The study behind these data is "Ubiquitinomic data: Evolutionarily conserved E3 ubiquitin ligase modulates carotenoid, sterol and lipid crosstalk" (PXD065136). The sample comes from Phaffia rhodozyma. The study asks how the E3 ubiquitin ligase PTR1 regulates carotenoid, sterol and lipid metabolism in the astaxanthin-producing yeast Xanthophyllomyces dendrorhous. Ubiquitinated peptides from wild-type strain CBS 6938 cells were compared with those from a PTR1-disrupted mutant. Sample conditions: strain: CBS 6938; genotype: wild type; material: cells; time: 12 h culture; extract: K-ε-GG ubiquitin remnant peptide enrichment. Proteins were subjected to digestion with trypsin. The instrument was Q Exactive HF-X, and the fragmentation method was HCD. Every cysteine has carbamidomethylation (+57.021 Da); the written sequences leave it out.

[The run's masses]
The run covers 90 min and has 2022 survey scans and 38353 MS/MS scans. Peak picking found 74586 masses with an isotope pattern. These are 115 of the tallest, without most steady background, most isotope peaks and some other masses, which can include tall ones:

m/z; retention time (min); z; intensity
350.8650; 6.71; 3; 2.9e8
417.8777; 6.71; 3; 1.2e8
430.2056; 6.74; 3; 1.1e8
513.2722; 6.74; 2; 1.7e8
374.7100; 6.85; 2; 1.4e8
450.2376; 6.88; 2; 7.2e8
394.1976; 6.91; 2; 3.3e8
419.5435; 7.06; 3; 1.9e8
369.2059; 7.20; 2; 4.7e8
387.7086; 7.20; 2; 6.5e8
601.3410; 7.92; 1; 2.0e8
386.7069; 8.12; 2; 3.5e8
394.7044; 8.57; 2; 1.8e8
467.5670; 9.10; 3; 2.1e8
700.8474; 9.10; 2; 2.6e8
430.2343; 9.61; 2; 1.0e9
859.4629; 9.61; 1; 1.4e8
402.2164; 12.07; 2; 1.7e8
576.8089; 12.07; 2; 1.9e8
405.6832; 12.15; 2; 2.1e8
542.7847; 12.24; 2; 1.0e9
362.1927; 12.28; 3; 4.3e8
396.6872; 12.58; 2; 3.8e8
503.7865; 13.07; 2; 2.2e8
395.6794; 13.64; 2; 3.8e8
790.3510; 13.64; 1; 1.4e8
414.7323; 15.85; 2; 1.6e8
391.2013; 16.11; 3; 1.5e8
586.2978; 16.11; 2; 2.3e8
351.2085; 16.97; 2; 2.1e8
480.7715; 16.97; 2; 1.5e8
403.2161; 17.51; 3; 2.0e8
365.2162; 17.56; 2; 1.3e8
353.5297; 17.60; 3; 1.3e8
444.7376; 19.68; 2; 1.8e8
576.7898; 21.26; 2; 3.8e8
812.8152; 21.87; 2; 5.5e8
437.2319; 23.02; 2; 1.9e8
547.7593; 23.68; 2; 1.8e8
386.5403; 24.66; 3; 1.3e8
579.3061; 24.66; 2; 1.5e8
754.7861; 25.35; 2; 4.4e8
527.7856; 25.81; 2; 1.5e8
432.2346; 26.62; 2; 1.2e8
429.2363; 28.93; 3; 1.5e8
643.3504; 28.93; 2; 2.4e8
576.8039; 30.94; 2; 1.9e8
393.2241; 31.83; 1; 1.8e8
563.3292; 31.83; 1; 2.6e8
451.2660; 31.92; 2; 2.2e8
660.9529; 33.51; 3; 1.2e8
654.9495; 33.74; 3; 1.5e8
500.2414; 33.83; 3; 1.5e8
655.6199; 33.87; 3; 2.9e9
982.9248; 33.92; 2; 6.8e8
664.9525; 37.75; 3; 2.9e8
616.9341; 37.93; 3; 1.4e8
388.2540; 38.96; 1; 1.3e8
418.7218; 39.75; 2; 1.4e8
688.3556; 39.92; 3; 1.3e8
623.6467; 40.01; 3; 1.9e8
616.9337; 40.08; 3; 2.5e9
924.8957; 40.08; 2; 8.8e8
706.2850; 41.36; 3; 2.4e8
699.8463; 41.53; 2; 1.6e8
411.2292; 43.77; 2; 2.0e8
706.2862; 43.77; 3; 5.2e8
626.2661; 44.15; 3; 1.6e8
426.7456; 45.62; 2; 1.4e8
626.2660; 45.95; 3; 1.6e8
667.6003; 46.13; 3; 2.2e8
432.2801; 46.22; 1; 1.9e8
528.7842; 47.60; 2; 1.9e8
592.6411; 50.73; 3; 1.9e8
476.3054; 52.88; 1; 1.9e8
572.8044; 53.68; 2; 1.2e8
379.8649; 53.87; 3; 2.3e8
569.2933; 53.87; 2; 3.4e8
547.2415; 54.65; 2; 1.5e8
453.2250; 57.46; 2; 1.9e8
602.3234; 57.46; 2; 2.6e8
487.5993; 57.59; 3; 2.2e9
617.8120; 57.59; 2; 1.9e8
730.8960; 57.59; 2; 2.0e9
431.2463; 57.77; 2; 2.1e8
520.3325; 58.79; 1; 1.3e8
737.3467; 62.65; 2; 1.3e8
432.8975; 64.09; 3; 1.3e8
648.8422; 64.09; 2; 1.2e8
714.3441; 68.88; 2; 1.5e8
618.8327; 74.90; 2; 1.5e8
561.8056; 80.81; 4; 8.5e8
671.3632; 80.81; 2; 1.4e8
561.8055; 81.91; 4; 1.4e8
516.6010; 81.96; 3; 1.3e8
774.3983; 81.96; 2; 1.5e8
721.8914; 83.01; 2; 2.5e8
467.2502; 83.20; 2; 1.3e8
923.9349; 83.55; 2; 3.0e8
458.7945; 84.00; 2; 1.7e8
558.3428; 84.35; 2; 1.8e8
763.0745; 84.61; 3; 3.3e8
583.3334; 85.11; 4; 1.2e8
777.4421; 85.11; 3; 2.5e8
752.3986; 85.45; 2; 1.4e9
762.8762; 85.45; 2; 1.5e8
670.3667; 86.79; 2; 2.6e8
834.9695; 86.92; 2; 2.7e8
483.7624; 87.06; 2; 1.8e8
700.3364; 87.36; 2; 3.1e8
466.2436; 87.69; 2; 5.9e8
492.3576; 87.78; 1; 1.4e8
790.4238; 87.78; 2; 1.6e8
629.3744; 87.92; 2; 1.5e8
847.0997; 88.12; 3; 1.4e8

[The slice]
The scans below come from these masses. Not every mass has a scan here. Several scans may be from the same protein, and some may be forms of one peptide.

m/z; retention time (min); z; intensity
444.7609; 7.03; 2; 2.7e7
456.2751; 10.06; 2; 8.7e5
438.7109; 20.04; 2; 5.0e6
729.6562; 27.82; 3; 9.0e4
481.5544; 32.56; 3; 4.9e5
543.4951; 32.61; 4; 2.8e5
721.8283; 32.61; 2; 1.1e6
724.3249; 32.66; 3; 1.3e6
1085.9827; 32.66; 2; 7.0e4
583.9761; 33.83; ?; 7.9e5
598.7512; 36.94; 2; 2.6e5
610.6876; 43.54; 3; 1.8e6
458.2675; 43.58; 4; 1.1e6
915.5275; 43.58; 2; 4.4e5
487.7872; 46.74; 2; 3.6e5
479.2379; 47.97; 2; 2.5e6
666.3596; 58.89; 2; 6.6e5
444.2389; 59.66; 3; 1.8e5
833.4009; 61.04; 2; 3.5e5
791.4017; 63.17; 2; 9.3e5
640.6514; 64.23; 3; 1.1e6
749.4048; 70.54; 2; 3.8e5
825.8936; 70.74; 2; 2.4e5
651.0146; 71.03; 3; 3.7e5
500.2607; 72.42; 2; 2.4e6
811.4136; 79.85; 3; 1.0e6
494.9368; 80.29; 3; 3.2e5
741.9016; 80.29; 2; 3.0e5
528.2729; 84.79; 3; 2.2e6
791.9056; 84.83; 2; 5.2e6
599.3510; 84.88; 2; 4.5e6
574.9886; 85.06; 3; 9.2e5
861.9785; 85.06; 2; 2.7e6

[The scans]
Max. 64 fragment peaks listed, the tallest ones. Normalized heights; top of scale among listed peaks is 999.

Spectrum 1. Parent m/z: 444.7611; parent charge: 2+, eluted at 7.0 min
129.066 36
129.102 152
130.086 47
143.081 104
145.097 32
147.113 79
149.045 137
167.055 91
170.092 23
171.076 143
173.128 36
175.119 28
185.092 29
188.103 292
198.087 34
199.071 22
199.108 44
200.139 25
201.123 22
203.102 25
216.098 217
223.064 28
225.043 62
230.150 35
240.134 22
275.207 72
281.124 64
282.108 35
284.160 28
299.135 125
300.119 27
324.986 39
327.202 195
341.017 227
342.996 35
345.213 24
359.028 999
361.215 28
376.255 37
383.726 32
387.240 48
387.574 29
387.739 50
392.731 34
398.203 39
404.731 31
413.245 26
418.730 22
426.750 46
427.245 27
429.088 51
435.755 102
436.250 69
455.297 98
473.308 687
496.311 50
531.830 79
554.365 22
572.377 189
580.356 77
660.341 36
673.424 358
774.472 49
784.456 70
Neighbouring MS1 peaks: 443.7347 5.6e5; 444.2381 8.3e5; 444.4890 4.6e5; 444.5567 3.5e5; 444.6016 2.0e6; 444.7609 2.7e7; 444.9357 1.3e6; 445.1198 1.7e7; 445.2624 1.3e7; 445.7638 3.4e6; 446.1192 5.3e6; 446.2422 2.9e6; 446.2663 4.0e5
Rank 1: NTTVPTKK, probability 0.99
Source protein: Transcriptional coregulator SSA1 (A0A0F7SQV1, Phaffia rhodozyma)
Explained peaks: 473.308: y4; 673.424: y6; 188.103: a2; 216.098: b2; 327.202: internal PTK; 572.377: y5; 129.102: y1-H2O; 299.135: b3-H2O; 435.755: precursor-H2O²⁺; 455.297: y4-H2O; 147.113: y1; 275.207: y2; 436.250: precursor-NH3²⁺; 387.739: y7²⁺; 774.472: y7; 130.086: y1-NH3; 199.108: internal PT; 398.203: b4-H2O; 376.255: y3; 173.128: internal TV-CO; 230.150: internal TK; 198.087: b2-H2O; 185.092: internal TT-H2O; 300.119: b3-NH3; 203.102: internal TT; 199.071: b2-NH3; 201.123: internal TV; 554.365: y5-H2O

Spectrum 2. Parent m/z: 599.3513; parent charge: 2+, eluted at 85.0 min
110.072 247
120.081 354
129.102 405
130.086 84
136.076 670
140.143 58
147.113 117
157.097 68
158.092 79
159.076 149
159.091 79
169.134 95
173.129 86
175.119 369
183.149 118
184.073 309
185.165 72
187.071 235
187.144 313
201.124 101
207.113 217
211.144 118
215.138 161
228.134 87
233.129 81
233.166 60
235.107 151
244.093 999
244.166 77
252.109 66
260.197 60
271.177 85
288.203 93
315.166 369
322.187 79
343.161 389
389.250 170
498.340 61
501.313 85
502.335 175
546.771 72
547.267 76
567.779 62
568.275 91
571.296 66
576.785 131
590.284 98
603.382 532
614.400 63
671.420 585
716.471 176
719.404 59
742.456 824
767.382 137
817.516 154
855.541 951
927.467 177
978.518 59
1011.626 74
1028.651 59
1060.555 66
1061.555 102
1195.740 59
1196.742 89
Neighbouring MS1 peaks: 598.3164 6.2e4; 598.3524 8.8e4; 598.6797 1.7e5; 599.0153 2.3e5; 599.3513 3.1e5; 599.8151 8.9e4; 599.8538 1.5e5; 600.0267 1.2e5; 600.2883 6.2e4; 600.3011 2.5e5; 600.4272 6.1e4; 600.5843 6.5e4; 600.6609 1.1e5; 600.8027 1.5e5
Rank 1: DAGVIAGLNVLR, probability 0.99
Source protein: Transcriptional coregulator SSA1 (A0A0F7SQV1, Phaffia rhodozyma)
Explained peaks: 244.093: b3; 855.541: y8; 742.456: y7; 671.420: y6; 129.102: internal GV-CO; 343.161: b4; 175.119: y1; 315.166: a4; 187.071: b2; 159.076: a2; 288.203: y2; 228.134: internal LN; 501.313: y4; 271.177: y2-NH3; 158.092: y1-NH3; 1011.626: y10; 157.097: internal GV; 614.400: y5

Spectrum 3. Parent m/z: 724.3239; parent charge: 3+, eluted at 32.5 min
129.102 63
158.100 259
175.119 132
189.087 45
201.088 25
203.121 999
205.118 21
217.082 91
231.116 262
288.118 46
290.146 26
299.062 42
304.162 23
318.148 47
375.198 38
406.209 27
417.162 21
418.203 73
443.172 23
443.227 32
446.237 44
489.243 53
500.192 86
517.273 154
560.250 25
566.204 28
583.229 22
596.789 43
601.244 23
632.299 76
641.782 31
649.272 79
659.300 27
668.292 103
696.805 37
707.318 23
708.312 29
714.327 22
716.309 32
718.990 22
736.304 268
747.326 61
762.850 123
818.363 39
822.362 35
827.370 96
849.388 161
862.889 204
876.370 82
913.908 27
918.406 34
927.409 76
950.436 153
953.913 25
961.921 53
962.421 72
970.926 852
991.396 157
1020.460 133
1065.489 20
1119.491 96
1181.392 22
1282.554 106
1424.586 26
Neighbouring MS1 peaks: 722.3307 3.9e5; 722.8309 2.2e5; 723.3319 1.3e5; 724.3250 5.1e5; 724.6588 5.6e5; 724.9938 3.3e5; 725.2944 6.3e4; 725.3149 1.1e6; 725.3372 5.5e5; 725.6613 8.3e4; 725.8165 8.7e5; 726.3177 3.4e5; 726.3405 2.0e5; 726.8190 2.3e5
Rank 1: MVSEAEK[GG]YKDEDDAAAER, probability 0.99
Source protein: Transcriptional coregulator SSA1 (A0A0F7SQV1, Phaffia rhodozyma)
Explained peaks: 203.121: a2; 970.926: y16²⁺; 231.116: b2; 862.889: y14²⁺; 991.396: y9; 517.273: y5; 1020.460: y17²⁺; 175.119: y1; 762.850: y12²⁺; 1282.554: y11; 827.370: y13²⁺; 1119.491: y10; 217.082: internal SE; 876.370: y8; 927.409: y15²⁺; 632.299: y6; 962.421: y16-NH3²⁺; 747.326: y7; 961.921: y16-H2O²⁺; 318.148: b3; 288.118: internal SEA; 189.087: internal SE-CO; 446.237: y4; 818.363: y13-H2O²⁺; 375.198: y3; 918.406: y15-H2O²⁺; 443.227: internal AEK[GG]; 641.782: y11²⁺; 406.209: internal K[GG]Y; 560.250: y10²⁺; 201.088: internal EA; 304.162: y2; 417.162: internal SEAE

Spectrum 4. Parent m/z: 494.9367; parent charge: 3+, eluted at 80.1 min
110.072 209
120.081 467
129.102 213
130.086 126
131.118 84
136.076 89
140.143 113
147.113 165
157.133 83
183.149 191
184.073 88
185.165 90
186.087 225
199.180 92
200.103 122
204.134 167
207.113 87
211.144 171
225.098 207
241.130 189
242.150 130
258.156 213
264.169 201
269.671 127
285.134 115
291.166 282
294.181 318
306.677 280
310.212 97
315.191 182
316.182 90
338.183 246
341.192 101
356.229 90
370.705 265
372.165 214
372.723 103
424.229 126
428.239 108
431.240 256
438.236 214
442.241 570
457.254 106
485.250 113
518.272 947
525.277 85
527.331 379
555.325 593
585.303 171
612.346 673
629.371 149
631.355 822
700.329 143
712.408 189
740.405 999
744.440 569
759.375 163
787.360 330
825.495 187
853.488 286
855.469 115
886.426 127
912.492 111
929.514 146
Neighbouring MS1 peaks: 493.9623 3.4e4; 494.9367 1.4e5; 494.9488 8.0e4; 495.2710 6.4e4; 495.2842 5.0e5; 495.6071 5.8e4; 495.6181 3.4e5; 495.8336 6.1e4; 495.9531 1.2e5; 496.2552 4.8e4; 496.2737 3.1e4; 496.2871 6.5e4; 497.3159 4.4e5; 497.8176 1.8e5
Rank 1: IQK[GG]LVSDFFSGK, probability 0.99
Source protein: Transcriptional coregulator SSA1 (A0A0F7SQV1, Phaffia rhodozyma)
Explained peaks: 120.081: immonium F; 787.360: y7; 291.166: y3; 438.236: y4; 129.102: y1-H2O; 585.303: y5; 204.134: y2; 147.113: y1; 700.329: y6; 242.150: b2; 886.426: y8; 130.086: y1-NH3
Probably mixed in: TRPSIGQLISHFK [z=3] - 258.156: b2; 294.181: y2; 431.240: y3; 442.241: b4; 518.272: y4; 555.325: b5; 612.346: b6; 631.355: y5; 740.405: b7; 744.440: y6; 853.488: b8; 929.514: y8

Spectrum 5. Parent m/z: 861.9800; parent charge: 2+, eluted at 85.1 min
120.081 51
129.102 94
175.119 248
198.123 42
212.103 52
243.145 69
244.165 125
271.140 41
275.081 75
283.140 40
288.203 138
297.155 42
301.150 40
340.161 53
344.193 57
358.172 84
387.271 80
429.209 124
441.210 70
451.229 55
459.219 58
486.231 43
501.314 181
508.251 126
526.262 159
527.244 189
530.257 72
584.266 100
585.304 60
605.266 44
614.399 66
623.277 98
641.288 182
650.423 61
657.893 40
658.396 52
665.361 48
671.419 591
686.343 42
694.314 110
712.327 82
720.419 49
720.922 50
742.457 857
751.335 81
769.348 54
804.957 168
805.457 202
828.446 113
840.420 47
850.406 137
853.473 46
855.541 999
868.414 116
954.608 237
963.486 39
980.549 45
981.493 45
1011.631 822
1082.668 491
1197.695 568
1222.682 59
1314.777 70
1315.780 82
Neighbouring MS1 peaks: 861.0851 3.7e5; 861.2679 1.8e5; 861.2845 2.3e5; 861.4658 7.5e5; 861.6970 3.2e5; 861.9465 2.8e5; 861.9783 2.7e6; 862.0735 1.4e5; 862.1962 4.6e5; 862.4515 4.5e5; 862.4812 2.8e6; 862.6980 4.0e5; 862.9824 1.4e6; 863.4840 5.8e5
Against scan 2, this peptide measures about 525.26 Da heavier. Recurring here: that scan's y1, y2, y4, y5, y6, y7, y8 and y10. Shifted by that mass: scan 2's b2 to 712.327 (b6 here), b3 to 769.348 (b7 here), b4 to 868.414 (b8 here).
Rank 1: [Gln->pyro-Glu]-QATK[GG]DAGVIAGLNVLR, probability 0.99
Source protein: Transcriptional coregulator SSA1 (A0A0F7SQV1, Phaffia rhodozyma)
Explained peaks: 855.541: y8; 742.457: y7; 1011.631: y10; 671.419: y6; 1197.695: y12; 1082.668: y11; 175.119: y1; 954.608: y9; 641.288: b5; 501.314: y4; 526.262: b4; 288.203: y2; 850.406: b8-H2O; 508.251: b4-H2O; 429.209: internal K[GG]DA; 868.414: b8; 694.314: b6-H2O; 623.277: b5-H2O; 358.172: internal K[GG]D; 712.327: b6; 751.335: b7-H2O; 387.271: y3; 530.257: internal ATK[GG]D; 441.210: internal TK[GG]D-H2O; 614.399: y5; 459.219: internal TK[GG]D; 344.193: internal TK[GG]; 769.348: b7; 720.922: y13²⁺ 13C; 720.419: y13²⁺; 840.420: a8; 853.473: precursor-NH3²⁺; 981.493: b9; 486.231: internal K[GG]DAG; 963.486: b9-H2O

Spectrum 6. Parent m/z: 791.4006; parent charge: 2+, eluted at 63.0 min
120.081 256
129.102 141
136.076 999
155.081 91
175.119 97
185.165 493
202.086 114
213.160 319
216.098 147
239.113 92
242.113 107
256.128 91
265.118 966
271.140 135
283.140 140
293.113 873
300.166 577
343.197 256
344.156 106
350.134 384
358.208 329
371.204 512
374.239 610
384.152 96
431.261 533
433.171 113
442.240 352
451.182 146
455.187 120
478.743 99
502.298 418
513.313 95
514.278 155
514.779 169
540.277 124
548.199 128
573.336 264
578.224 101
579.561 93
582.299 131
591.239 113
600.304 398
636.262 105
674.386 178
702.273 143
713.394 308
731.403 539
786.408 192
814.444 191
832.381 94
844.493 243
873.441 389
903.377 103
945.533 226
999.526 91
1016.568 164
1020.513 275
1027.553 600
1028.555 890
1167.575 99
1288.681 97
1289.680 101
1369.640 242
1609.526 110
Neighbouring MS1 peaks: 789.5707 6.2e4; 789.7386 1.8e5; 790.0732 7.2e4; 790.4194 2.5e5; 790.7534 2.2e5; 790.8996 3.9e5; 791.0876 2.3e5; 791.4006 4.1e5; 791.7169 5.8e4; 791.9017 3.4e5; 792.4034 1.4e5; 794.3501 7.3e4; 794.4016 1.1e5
Rank 1: LVSDFFSGK[GG]EPNK, probability 0.99
Source protein: Transcriptional coregulator SSA1 (A0A0F7SQV1, Phaffia rhodozyma)
Explained peaks: 185.165: a2; 873.441: y7; 358.208: y3; 213.160: b2; 1020.513: y8; 120.081: immonium F; 1369.640: y11; 786.408: y6; 129.102: y1-H2O; 1167.575: y9

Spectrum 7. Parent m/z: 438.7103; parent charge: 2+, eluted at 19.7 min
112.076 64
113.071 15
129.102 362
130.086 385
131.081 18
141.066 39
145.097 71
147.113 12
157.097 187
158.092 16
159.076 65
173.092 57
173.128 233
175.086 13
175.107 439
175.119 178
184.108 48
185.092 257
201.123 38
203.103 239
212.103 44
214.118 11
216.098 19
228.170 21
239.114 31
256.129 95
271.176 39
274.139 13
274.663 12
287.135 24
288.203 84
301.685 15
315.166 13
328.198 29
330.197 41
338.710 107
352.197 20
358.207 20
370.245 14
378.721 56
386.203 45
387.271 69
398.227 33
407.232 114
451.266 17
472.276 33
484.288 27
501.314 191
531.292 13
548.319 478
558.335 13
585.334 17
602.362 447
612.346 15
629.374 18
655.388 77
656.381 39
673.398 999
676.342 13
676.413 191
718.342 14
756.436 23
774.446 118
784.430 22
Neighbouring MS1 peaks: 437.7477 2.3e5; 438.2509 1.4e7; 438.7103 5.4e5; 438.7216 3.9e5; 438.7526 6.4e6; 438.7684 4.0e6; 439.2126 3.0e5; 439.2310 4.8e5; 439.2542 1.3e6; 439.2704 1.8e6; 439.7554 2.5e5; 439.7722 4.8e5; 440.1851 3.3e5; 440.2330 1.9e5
Rank 1: no reliable match

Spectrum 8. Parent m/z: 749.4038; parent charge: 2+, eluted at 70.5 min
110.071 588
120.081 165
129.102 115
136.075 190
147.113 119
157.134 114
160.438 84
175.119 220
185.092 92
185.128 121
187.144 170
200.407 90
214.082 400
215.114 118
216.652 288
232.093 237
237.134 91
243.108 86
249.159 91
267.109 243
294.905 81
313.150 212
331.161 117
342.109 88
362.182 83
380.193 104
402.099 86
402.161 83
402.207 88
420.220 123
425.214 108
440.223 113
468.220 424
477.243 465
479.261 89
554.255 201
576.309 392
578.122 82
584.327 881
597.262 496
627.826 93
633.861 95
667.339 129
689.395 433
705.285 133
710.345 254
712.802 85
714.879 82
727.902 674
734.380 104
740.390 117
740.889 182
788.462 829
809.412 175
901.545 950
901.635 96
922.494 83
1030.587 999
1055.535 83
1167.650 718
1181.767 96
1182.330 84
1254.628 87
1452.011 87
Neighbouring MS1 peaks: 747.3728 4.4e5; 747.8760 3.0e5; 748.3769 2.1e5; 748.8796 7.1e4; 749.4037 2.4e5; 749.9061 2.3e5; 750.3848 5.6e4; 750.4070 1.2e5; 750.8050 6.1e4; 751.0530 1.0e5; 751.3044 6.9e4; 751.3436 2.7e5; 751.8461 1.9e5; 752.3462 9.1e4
Rank 1: [Carbamyl]-STVHEIVLVGGSTR, probability 0.85
Source protein: Transcriptional coregulator SSA1 (A0A0F7SQV1, Phaffia rhodozyma)
Explained peaks: 1030.587: y10; 901.545: y9; 584.327: y11²⁺; 788.462: y8; 1167.650: y11; 110.071: immonium H; 597.262: b5; 477.243: y5; 689.395: y7; 468.220: b4; 214.082: b2-H2O; 576.309: y6; 710.345: b6; 267.109: internal HE; 232.093: b2; 175.119: y1; 313.150: b3-H2O; 740.889: precursor-NH3²⁺; 809.412: b7; 420.220: y4; 331.161: b3; 440.223: a4; 380.193: internal HEI; 633.861: y12²⁺; 237.134: internal VH; 479.261: internal VHEI; 402.207: y4-H2O; 362.182: internal HEI-H2O; 922.494: b8

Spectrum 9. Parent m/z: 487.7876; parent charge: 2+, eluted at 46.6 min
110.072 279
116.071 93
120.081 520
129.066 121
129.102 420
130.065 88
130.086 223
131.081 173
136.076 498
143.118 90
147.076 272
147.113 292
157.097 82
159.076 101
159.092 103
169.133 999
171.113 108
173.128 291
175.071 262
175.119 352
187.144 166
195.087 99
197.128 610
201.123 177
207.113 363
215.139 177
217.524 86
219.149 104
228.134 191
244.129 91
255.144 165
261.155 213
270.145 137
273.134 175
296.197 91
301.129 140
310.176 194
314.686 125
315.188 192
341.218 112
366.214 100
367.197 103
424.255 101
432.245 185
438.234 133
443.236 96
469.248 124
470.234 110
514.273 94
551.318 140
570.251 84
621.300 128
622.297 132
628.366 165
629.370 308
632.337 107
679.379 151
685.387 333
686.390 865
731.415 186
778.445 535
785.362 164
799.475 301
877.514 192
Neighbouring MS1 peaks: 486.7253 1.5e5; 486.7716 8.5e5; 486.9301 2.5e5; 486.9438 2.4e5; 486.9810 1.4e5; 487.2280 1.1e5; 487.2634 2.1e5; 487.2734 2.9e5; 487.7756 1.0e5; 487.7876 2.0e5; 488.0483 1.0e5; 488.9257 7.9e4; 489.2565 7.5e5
Rank 1: PVVQIQYK, probability 0.99
Source protein: Transcriptional coregulator SSA1 (A0A0F7SQV1, Phaffia rhodozyma)
Explained peaks: 169.133: a2; 197.128: b2; 778.445: y6; 136.076: immonium Y; 129.102: y1-H2O; 147.113: y1; 130.086: y1-NH3; 310.176: y2; 877.514: y7; 679.379: y5; 551.318: y4; 438.234: y3; 341.218: internal VQI; 424.255: b4; 296.197: b3

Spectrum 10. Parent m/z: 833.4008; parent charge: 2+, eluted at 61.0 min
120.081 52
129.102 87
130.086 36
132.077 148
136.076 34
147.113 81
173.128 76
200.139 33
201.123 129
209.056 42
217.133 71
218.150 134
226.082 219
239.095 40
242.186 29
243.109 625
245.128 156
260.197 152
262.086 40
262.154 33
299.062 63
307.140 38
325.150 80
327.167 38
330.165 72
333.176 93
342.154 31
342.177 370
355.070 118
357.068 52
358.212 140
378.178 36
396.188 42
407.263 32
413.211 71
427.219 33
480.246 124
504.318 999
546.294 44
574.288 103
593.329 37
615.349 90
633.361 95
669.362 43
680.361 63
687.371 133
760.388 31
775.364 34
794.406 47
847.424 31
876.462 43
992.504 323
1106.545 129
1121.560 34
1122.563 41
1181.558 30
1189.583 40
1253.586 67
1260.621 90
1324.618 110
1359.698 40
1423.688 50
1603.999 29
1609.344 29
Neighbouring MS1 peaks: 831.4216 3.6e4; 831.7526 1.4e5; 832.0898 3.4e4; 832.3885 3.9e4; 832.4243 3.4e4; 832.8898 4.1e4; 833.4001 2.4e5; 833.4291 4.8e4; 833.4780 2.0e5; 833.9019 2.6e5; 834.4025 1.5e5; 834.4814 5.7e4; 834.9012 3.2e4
Rank 1: NQVAM[Oxidation]NPTNSIFDAK, probability 0.99
Source protein: Transcriptional coregulator SSA1 (A0A0F7SQV1, Phaffia rhodozyma)
Explained peaks: 243.109: b2; 342.177: b3; 992.504: y9; 226.082: b2-NH3; 218.150: y2; 201.123: y2-NH3; 1106.545: y10; 480.246: y4; 1324.618: y12; 333.176: y3; 1260.621: y12-CH4SO; 129.102: y1-H2O; 147.113: y1; 325.150: b3-NH3; 413.211: b4; 1253.586: y11; 680.361: y6; 120.081: immonium F; 1423.688: y13; 794.406: y7; 396.188: b4-NH3; 262.086: internal M[Oxidation]N; 1189.583: y11-CH4SO; 1359.698: y13-CH4SO; 593.329: y5; 130.086: y1-NH3; 200.139: y2-H2O

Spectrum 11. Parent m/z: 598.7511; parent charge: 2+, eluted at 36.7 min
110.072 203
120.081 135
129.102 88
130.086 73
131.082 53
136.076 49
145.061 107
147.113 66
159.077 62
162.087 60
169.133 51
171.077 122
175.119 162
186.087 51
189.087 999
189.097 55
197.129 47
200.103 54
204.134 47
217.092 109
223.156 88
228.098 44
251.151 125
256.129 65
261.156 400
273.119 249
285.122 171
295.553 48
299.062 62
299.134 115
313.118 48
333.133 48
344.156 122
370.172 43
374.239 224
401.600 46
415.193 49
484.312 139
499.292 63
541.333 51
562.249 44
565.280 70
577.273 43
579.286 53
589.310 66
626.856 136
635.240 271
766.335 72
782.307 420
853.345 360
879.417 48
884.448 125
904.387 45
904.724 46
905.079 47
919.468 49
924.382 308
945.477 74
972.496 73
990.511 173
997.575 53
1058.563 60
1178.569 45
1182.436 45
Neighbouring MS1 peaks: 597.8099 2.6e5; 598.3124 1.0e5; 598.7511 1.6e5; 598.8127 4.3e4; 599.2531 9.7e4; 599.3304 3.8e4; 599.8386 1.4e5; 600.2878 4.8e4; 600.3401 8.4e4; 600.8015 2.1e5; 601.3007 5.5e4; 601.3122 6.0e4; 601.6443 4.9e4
Rank 1: no confident match

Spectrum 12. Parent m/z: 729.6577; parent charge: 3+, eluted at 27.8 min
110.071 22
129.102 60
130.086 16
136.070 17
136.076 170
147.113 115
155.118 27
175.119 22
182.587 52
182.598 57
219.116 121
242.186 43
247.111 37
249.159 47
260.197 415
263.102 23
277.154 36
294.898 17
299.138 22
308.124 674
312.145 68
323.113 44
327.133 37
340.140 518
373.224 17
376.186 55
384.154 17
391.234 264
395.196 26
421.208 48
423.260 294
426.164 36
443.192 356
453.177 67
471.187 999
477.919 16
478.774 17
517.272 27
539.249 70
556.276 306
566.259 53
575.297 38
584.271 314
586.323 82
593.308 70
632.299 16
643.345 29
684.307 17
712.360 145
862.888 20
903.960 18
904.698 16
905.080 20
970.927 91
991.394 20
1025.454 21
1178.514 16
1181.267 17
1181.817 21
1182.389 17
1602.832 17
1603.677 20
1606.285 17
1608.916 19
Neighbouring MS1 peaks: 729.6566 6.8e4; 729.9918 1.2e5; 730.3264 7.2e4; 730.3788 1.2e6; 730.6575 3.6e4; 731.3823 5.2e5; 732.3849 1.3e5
Rank 1: M[Oxidation]VSEAEK[GG]YKDEDDAAAER, probability 0.45; M[Oxidation]VSEAEKYK[GG]DEDDAAAER, probability 0.40
Same sequence; the site is what is uncertain.
Source protein: Transcriptional coregulator SSA1 (A0A0F7SQV1, Phaffia rhodozyma)
Explained peaks, assuming the first: 136.076: immonium Y; 219.116: a2; 970.927: y16²⁺; 247.111: b2; 517.272: y5; 175.119: y1; 991.394: y9; 862.888: y14²⁺; 632.299: y6

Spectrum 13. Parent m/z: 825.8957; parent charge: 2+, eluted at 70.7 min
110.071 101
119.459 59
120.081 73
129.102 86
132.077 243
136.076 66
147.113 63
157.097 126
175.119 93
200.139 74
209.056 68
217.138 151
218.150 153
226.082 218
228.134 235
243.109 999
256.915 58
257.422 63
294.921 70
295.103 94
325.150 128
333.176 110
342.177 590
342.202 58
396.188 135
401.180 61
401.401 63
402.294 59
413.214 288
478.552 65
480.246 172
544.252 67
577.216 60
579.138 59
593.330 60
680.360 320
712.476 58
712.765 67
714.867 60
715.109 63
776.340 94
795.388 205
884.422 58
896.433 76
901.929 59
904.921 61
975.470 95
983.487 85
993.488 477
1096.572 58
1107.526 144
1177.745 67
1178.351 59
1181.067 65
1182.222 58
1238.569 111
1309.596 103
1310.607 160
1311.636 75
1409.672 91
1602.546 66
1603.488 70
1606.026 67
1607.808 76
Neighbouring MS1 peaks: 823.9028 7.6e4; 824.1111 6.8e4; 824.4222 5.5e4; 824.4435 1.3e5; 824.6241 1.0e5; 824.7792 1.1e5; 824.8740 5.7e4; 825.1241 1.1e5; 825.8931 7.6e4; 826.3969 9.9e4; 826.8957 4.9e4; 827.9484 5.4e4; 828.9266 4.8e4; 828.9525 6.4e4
Compared with scan 10, the neutral mass is about 15.01 Da lighter. Recurring here: that scan's b3, b4, y1, y2, y3, y4, y5 and y6. Shifted by that mass: scan 10's y11 to 1238.569, y12 to 1309.596.
Rank 1: NQVAMNPTN[Deamidated]SIFDAK, probability 0.99
Source protein: Transcriptional coregulator SSA1 (A0A0F7SQV1, Phaffia rhodozyma)
Explained peaks: 243.109: b2; 342.177: b3; 993.488: y9; 680.360: y6; 413.214: b4; 228.134: internal QV; 226.082: b2-NH3; 795.388: y7; 480.246: y4; 1310.607: y12 13C; 218.150: y2; 1107.526: y10; 396.188: b4-NH3; 325.150: b3-NH3; 1238.569: y11; 333.176: y3; 1309.596: y12; 975.470: y9-H2O; 129.102: y1-H2O; 896.433: y8; 200.139: y2-H2O; 120.081: immonium F; 544.252: b5; 147.113: y1; 593.330: y5

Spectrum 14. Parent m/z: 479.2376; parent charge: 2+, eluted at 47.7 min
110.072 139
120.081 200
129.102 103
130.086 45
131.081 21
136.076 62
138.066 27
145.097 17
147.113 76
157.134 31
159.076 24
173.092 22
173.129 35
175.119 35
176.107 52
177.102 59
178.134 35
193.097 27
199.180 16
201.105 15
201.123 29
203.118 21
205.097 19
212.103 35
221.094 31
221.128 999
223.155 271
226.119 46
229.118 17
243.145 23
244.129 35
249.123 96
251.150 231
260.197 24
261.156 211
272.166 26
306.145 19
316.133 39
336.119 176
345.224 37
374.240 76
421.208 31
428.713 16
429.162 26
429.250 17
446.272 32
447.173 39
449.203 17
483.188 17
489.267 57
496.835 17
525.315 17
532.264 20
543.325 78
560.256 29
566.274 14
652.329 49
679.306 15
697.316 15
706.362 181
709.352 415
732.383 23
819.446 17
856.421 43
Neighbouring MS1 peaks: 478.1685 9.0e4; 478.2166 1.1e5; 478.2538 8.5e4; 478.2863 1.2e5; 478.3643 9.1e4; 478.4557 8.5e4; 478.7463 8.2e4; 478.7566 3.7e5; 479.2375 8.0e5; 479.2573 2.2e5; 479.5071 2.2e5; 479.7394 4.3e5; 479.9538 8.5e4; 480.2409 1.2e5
Rank 1: TFGYDINK, probability 0.99
Source protein: Uncharacterized protein (A0A0F7SQ49, Phaffia rhodozyma)
Explained peaks: 221.128: a2; 709.352: y6; 261.156: y2; 120.081: immonium F; 336.119: internal GYD; 129.102: y1-H2O; 249.123: b2; 374.240: y3; 147.113: y1; 136.076: immonium Y; 177.102: internal FG-CO; 489.267: y4; 652.329: y5; 130.086: y1-NH3; 856.421: y7; 244.129: y2-NH3; 221.094: internal GY; 201.123: internal DI-CO; 193.097: internal GY-CO; 243.145: y2-H2O; 205.097: internal FG; 306.145: b3; 229.118: internal DI; 483.188: internal FGYD; 449.203: internal GYDI; 428.713: y7²⁺; 697.316: b6; 679.306: b6-H2O

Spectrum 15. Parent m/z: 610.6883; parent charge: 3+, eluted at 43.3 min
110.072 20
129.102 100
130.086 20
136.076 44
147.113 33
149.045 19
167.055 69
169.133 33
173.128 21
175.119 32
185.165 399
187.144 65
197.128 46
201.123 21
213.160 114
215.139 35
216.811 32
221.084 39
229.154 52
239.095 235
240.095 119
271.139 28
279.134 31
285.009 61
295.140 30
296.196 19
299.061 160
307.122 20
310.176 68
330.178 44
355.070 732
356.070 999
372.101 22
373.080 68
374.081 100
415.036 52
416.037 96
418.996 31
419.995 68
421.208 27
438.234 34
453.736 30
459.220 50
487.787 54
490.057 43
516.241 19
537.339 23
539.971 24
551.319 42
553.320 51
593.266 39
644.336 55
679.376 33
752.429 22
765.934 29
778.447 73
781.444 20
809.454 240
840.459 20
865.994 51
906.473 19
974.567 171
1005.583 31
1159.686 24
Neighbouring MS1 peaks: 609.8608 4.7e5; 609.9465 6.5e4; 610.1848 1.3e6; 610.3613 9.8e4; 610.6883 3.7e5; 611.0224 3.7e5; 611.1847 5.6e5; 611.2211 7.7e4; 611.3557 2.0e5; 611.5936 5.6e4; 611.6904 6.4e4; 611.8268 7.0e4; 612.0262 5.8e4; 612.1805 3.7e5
Relative to scan 9, this peptide measures about 855.48 Da heavier. Shared peaks include that scan's y1, y2, y3, y4, y5 and y6.
Rank 1: VISK[GG]EGKPVVQIQYK, probability 0.90; VISKEGK[GG]PVVQIQYK, probability 0.05
Same sequence; the site is what is uncertain.
Source protein: Transcriptional coregulator SSA1 (A0A0F7SQV1, Phaffia rhodozyma)
Explained peaks, assuming the first: 185.165: a2; 809.454: y13²⁺; 974.567: y8; 213.160: b2; 129.102: y1-H2O; 778.447: y6; 310.176: y2; 487.787: y8²⁺; 865.994: y14²⁺; 459.220: internal SK[GG]E; 136.076: immonium Y; 551.319: y4; 438.234: y3; 679.376: y5; 147.113: y1; 765.934: y12²⁺; 421.208: y3-NH3; 1159.686: y10; 539.971: y13³⁺; 537.339: internal PVVQI; 752.429: b13-NH3²⁺; 130.086: y1-NH3; 516.241: internal SK[GG]EG; 296.196: internal PVV

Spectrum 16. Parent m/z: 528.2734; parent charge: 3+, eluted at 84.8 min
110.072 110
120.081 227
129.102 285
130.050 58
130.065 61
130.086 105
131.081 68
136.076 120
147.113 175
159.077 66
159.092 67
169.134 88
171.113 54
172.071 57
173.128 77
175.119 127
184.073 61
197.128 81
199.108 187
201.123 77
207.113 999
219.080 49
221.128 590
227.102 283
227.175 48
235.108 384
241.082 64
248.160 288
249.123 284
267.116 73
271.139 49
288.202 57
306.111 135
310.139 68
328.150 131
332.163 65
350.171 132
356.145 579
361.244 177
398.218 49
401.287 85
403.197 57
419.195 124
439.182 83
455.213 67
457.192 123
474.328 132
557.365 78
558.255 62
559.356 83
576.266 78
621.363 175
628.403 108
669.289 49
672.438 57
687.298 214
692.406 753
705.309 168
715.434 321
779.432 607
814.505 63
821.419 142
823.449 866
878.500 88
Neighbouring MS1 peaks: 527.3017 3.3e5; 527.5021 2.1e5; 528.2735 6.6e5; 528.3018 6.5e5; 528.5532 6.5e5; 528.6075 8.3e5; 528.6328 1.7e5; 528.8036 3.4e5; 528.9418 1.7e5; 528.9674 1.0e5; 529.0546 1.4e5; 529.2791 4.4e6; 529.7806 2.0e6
Rank 1: TFTPEEVSAM[Oxidation]ILTK, probability 0.99
Source protein: Transcriptional coregulator SSA1 (A0A0F7SQV1, Phaffia rhodozyma)
Explained peaks: 692.406: y6; 779.432: y7; 221.128: a2; 356.145: internal PEE; 715.434: y7-CH4SO; 248.160: y2; 129.102: y1-H2O; 249.123: b2; 120.081: immonium F; 687.298: b6-H2O; 361.244: y3; 147.113: y1; 621.363: y5; 705.309: b6; 306.111: internal SAM[Oxidation]; 474.328: y4; 350.171: b3; 328.150: internal TPE; 419.195: internal SAM[Oxidation]I; 457.192: internal TPEE; 628.403: y6-CH4SO; 130.086: y1-NH3; 878.500: y8; 557.365: y5-CH4SO; 576.266: b5; 310.139: internal TPE-H2O; 455.213: internal PEEV; 332.163: b3-H2O; 814.505: y8-CH4SO; 558.255: b5-H2O

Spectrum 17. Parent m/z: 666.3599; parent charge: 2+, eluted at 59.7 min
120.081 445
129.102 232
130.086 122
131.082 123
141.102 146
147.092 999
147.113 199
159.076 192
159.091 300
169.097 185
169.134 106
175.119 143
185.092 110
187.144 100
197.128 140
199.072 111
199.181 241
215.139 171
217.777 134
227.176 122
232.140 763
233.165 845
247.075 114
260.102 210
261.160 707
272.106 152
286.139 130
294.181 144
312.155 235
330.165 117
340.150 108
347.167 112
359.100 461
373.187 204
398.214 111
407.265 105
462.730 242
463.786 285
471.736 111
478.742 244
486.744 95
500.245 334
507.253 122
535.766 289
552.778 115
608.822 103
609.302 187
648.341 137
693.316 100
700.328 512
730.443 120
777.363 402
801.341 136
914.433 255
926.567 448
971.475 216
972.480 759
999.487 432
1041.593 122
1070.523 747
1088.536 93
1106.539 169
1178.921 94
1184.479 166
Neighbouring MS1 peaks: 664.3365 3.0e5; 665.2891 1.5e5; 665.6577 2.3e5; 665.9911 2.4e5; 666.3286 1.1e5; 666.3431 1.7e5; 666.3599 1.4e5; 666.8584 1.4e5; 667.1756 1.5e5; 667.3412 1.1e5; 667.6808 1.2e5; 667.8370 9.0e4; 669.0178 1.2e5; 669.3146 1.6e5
Rank 1: GTMDPVEK[GG]VLK via the M+1 peak, probability 0.75
Source protein: Transcriptional coregulator SSA1 (A0A0F7SQV1, Phaffia rhodozyma), if the peptide is right
Explained peaks: 926.567: y7; 463.786: y7²⁺; 129.102: y1-H2O; 147.113: y1; 159.076: b2; 272.106: b3-H2O; 131.082: a2; 1041.593: y8; 130.086: y1-NH3; 730.443: y5

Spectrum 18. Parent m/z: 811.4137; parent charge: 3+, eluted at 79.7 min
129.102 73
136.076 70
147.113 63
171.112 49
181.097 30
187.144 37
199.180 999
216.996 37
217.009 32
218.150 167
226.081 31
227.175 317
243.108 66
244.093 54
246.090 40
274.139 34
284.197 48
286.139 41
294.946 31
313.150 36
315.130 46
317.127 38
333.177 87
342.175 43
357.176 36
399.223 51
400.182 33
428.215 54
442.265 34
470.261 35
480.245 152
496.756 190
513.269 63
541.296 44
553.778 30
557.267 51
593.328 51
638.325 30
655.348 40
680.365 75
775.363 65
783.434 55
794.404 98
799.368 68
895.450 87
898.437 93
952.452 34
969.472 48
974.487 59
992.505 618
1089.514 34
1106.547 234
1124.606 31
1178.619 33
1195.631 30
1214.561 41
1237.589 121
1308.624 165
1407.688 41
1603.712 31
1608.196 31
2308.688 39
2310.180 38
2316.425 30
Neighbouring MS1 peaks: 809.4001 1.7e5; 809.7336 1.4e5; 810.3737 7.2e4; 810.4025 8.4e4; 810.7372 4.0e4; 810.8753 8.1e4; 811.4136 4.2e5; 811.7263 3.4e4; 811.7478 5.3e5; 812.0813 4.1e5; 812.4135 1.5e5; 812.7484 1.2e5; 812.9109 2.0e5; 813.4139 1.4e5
Compared with scan 10, the neutral mass is about 766.43 Da heavier. Recurring here: that scan's y2, y3, y4, y5, y6, y7, y9 and y10.
Rank 1: LIGDAAK[GG]NQVAMNPTNSIFDAK, probability 0.99
Source protein: Transcriptional coregulator SSA1 (A0A0F7SQV1, Phaffia rhodozyma)
Explained peaks: 199.180: a2; 992.505: y9; 227.175: b2; 1106.547: y10; 496.756: y9²⁺; 218.150: y2; 1308.624: y12; 480.245: y4; 1237.589: y11; 794.404: y7; 333.177: y3; 895.450: y8; 680.365: y6; 129.102: y1-H2O; 243.108: internal NQ; 147.113: y1; 513.269: b9²⁺; 974.487: y9-H2O; 783.434: b7; 244.093: internal GDA; 593.328: y5; 399.223: b4; 171.112: internal IG; 284.197: b3; 315.130: internal GDAA; 541.296: b6; 342.175: internal NQV; 1407.688: y13; 286.139: internal IGD; 246.090: internal MN; 317.127: internal AMN; 313.150: internal NPT; 357.176: internal IGDA; 470.261: b5; 1089.514: y10-NH3; 442.265: a5; 1178.619: b11-NH3; 400.182: internal PTNS; 1124.606: b10; 553.778: y10²⁺; 1195.631: b11

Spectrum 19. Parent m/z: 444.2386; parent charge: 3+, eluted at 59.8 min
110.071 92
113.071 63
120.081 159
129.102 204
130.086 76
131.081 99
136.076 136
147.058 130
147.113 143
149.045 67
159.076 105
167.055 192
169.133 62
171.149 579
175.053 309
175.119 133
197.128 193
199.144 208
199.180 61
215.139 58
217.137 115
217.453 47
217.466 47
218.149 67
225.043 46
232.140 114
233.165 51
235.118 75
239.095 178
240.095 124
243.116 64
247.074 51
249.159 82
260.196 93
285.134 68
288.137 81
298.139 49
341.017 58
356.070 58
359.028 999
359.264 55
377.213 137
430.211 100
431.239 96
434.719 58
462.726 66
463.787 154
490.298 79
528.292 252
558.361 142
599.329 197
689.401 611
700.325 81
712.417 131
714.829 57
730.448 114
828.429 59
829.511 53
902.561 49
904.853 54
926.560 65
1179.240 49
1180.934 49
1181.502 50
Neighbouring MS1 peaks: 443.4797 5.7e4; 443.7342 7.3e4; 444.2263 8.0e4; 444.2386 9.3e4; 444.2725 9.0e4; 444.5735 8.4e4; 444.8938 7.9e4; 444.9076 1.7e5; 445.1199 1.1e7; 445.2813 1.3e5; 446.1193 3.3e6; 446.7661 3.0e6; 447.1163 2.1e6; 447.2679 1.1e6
Rank 1: GTMDPVEK[GG]VLK, probability 0.90
Source protein: Transcriptional coregulator SSA1 (A0A0F7SQV1, Phaffia rhodozyma)
Explained peaks: 129.102: y1-H2O; 463.787: y7²⁺; 147.113: y1; 730.448: y5; 159.076: b2; 131.081: a2; 260.196: y2; 130.086: y1-NH3; 926.560: y7; 359.264: y3; 829.511: y6

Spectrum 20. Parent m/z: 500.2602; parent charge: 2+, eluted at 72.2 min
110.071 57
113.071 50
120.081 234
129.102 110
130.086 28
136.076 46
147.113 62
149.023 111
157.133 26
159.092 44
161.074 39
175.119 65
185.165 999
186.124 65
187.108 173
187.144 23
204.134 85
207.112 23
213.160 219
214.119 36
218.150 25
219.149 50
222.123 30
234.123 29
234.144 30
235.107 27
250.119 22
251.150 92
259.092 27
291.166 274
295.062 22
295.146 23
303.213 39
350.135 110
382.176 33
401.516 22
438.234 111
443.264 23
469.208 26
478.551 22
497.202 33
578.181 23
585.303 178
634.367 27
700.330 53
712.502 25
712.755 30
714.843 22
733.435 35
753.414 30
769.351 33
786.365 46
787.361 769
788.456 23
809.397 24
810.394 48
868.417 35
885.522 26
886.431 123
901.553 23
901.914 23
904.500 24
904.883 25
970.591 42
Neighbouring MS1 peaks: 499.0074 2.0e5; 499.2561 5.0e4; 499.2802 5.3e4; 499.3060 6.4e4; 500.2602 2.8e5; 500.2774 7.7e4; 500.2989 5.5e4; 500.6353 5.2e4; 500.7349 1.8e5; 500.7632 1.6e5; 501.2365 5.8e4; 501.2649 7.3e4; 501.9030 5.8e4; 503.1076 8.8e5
Against scan 4, this peptide measures about 483.28 Da lighter. Recurring here: that scan's y1, y2, y3, y4, y5, y6, y7 and y8.
Rank 1: LVSDFFSGK, probability 0.99
Source protein: Transcriptional coregulator SSA1 (A0A0F7SQV1, Phaffia rhodozyma)
Explained peaks: 185.165: a2; 787.361: y7; 291.166: y3; 120.081: immonium F; 213.160: b2; 585.303: y5; 187.108: y2-NH3; 886.431: y8; 438.234: y4; 350.135: internal SDF; 129.102: y1-H2O; 204.134: y2; 186.124: y2-H2O; 147.113: y1; 700.330: y6; 868.417: y8-H2O; 497.202: internal SDFF; 382.176: internal FFS; 769.351: y7-H2O; 130.086: y1-NH3; 235.107: internal FS; 295.146: internal FF; 207.112: internal FS-CO

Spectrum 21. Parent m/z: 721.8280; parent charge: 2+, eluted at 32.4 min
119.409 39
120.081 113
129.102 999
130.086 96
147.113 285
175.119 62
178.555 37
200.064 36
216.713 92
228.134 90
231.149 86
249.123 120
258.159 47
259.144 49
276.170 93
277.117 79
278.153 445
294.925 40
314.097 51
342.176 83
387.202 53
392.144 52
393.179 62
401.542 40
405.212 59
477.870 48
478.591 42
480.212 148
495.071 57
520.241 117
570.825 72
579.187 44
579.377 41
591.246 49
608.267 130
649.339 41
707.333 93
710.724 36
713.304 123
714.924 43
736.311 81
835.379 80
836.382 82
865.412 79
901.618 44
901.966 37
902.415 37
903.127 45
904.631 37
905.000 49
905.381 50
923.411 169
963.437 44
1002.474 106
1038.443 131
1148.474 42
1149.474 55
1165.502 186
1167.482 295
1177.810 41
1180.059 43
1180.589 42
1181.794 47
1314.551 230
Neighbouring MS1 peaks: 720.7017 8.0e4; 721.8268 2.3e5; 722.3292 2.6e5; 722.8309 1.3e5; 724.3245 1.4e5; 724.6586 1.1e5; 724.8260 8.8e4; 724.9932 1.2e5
Rank 1: KFEDSEVQSDMK, probability 0.99
Source protein: Transcriptional coregulator SSA1 (A0A0F7SQV1, Phaffia rhodozyma)
Explained peaks: 129.102: y1-H2O; 278.153: y2; 1167.482: y10; 147.113: y1; 1314.551: y11; 1165.502: b10; 923.411: y8; 480.212: y4; 1038.443: y9; 608.267: y5; 713.304: precursor-NH3²⁺; 249.123: internal FE-CO; 520.241: b4; 120.081: immonium F; 130.086: y1-NH3; 707.333: y6; 276.170: b2; 228.134: internal VQ; 836.382: y7; 736.311: b6; 835.379: b7; 277.117: internal FE; 393.179: y3; 405.212: b3; 1149.474: y10-H2O; 387.202: b3-H2O; 392.144: internal FED; 259.144: b2-NH3; 591.246: y5-NH3; 258.159: b2-H2O; 963.437: b8; 1148.474: b10-NH3

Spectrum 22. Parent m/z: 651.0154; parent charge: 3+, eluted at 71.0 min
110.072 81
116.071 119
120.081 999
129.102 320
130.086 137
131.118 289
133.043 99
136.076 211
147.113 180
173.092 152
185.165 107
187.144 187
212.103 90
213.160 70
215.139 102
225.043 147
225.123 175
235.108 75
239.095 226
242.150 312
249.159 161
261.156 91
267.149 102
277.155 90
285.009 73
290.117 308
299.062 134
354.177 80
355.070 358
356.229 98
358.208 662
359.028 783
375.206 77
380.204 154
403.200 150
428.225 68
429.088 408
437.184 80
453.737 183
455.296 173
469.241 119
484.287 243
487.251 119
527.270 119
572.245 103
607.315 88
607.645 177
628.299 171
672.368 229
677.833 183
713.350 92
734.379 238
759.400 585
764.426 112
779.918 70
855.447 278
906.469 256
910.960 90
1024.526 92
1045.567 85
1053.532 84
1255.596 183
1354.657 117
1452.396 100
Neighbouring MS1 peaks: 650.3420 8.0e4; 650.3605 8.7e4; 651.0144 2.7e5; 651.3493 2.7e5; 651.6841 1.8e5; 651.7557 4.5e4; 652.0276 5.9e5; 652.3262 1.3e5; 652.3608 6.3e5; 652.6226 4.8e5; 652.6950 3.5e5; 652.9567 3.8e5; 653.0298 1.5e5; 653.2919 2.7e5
Compared with scan 4, this peptide measures about 468.24 Da heavier. The peaks in common include that scan's b2 and y1. Shifted by that mass: scan 4's y2 to 672.368 (y6 here), y3 to 759.400 (y7 here), y4 to 906.469 (y8 here), y5 to 1053.532 (y9 here), y7 to 1255.596 (y11 here).
Rank 1: IQK[GG]LVSDFFSGKEPNK, probability 0.99
Source protein: Transcriptional coregulator SSA1 (A0A0F7SQV1, Phaffia rhodozyma)
Explained peaks: 120.081: immonium F; 358.208: y3; 759.400: y7; 129.102: y1-H2O; 242.150: b2; 855.447: y14²⁺; 906.469: y8; 484.287: b3; 734.379: y13²⁺; 672.368: y6; 677.833: y12²⁺; 1255.596: y11; 453.737: y8²⁺; 147.113: y1; 225.123: b2-NH3; 455.296: internal K[GG]LV; 628.299: y11²⁺; 380.204: y7²⁺; 130.086: y1-NH3; 487.251: y4; 527.270: y9²⁺; 469.241: y4-H2O; 1354.657: y12; 185.165: internal LV-CO; 356.229: internal K[GG]L; 261.156: y2; 212.103: internal PN; 910.960: y15-NH3²⁺; 1045.567: b8; 1053.532: y9; 235.108: internal FS; 213.160: internal LV

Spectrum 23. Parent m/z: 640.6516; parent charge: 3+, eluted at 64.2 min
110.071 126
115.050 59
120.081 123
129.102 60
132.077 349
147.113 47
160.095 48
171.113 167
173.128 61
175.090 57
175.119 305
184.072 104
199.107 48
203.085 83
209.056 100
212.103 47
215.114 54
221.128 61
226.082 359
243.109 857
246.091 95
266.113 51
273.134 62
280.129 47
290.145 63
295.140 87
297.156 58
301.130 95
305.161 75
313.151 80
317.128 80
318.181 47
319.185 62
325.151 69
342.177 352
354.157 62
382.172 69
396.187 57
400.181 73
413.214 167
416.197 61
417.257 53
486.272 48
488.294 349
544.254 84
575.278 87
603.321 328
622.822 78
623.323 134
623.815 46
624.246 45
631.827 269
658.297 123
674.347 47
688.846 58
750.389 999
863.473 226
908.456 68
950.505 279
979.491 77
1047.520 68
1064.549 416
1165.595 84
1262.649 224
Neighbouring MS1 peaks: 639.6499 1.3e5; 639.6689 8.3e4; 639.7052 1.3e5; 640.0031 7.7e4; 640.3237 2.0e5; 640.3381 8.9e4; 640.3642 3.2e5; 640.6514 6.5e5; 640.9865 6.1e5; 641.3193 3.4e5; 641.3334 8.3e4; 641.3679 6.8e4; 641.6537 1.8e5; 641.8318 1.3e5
Compared with scan 10, this peptide measures about 254.15 Da heavier. Recurring here: scan 10's b2, b3 and b4.
Rank 1: NQVAMNPTNSIFDAK[GG]R, probability 0.99
Source protein: Transcriptional coregulator SSA1 (A0A0F7SQV1, Phaffia rhodozyma)
Explained peaks: 750.389: y5; 243.109: b2; 1064.549: y8; 226.082: b2-NH3; 342.177: b3; 488.294: y3; 603.321: y4; 175.119: y1; 950.505: y7; 631.827: y10²⁺; 863.473: y6; 1262.649: y10; 171.113: internal VA; 413.214: b4; 658.297: b6; 120.081: immonium F; 246.091: internal MN; 295.140: internal NPT-H2O; 1165.595: y9; 544.254: b5; 203.085: internal AM; 317.128: internal AMN; 313.151: internal NPT; 622.822: y10-H2O²⁺; 400.181: internal PTNS; 325.151: b3-NH3; 1047.520: y8-NH3; 416.197: internal VAMN; 688.846: y11²⁺; 175.090: internal AM-CO; 396.187: b4-NH3; 215.114: a2; 417.257: y2; 199.107: internal PT; 212.103: internal NP

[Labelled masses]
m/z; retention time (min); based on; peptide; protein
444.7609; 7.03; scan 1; NTTVPTKK; Transcriptional coregulator SSA1 (A0A0F7SQV1)
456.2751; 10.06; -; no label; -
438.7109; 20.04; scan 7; no label; -
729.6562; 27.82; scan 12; M[Oxidation]VSEAEK[GG]YKDEDDAAAER (site uncertain); Transcriptional coregulator SSA1 (A0A0F7SQV1)
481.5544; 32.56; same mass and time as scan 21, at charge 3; KFEDSEVQSDMK; Transcriptional coregulator SSA1 (A0A0F7SQV1)
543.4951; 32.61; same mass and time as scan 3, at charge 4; MVSEAEK[GG]YKDEDDAAAER; Transcriptional coregulator SSA1 (A0A0F7SQV1)
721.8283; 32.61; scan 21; KFEDSEVQSDMK; Transcriptional coregulator SSA1 (A0A0F7SQV1)
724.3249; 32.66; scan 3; MVSEAEK[GG]YKDEDDAAAER; Transcriptional coregulator SSA1 (A0A0F7SQV1)
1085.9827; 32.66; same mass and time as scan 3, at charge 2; MVSEAEK[GG]YKDEDDAAAER; Transcriptional coregulator SSA1 (A0A0F7SQV1)
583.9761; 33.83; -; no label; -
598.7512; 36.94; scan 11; no label; -
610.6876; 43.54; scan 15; VISK[GG]EGKPVVQIQYK (site uncertain); Transcriptional coregulator SSA1 (A0A0F7SQV1)
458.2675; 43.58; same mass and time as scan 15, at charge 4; VISK[GG]EGKPVVQIQYK (site uncertain); Transcriptional coregulator SSA1 (A0A0F7SQV1)
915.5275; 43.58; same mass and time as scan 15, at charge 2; VISK[GG]EGKPVVQIQYK (site uncertain); Transcriptional coregulator SSA1 (A0A0F7SQV1)
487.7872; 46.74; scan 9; PVVQIQYK; Transcriptional coregulator SSA1 (A0A0F7SQV1)
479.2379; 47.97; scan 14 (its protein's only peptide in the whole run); TFGYDINK; Uncharacterized protein (A0A0F7SQ49) (rests on one peptide)
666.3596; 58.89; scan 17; GTMDPVEK[GG]VLK via the M+1 peak (uncertain); Transcriptional coregulator SSA1 (A0A0F7SQV1), if the peptide is right
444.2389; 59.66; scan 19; GTMDPVEK[GG]VLK; Transcriptional coregulator SSA1 (A0A0F7SQV1)
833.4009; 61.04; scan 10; NQVAM[Oxidation]NPTNSIFDAK; Transcriptional coregulator SSA1 (A0A0F7SQV1)
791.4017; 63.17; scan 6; LVSDFFSGK[GG]EPNK; Transcriptional coregulator SSA1 (A0A0F7SQV1)
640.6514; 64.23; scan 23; NQVAMNPTNSIFDAK[GG]R; Transcriptional coregulator SSA1 (A0A0F7SQV1)
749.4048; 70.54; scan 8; [Carbamyl]-STVHEIVLVGGSTR; Transcriptional coregulator SSA1 (A0A0F7SQV1)
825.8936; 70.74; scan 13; NQVAMNPTN[Deamidated]SIFDAK; Transcriptional coregulator SSA1 (A0A0F7SQV1)
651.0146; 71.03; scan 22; IQK[GG]LVSDFFSGKEPNK; Transcriptional coregulator SSA1 (A0A0F7SQV1)
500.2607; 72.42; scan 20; LVSDFFSGK; Transcriptional coregulator SSA1 (A0A0F7SQV1)
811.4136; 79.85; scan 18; LIGDAAK[GG]NQVAMNPTNSIFDAK; Transcriptional coregulator SSA1 (A0A0F7SQV1)
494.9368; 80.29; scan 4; IQK[GG]LVSDFFSGK; Transcriptional coregulator SSA1 (A0A0F7SQV1)
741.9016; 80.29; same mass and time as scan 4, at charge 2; IQK[GG]LVSDFFSGK; Transcriptional coregulator SSA1 (A0A0F7SQV1)
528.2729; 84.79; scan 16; TFTPEEVSAM[Oxidation]ILTK; Transcriptional coregulator SSA1 (A0A0F7SQV1)
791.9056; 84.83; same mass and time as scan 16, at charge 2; TFTPEEVSAM[Oxidation]ILTK; Transcriptional coregulator SSA1 (A0A0F7SQV1)
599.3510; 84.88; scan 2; DAGVIAGLNVLR; Transcriptional coregulator SSA1 (A0A0F7SQV1)
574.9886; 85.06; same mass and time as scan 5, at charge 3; [Gln->pyro-Glu]-QATK[GG]DAGVIAGLNVLR; Transcriptional coregulator SSA1 (A0A0F7SQV1)
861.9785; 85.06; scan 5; [Gln->pyro-Glu]-QATK[GG]DAGVIAGLNVLR; Transcriptional coregulator SSA1 (A0A0F7SQV1)

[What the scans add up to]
- Scans 1, 2, 3, 4, 5, 6, 8, 9, 10, 12, 13, 15, 16, 18, 19, 20, 21, 22 and 23: 17 peptides of Transcriptional coregulator SSA1 (A0A0F7SQV1, Phaffia rhodozyma). These scans cover residues 50-72, 77-88, 94-108, 113-126, 156-171, 312-322, 329-342, 346-361, 417-424 and 518-535 of its 639 residues. Scan 17 may belong here too.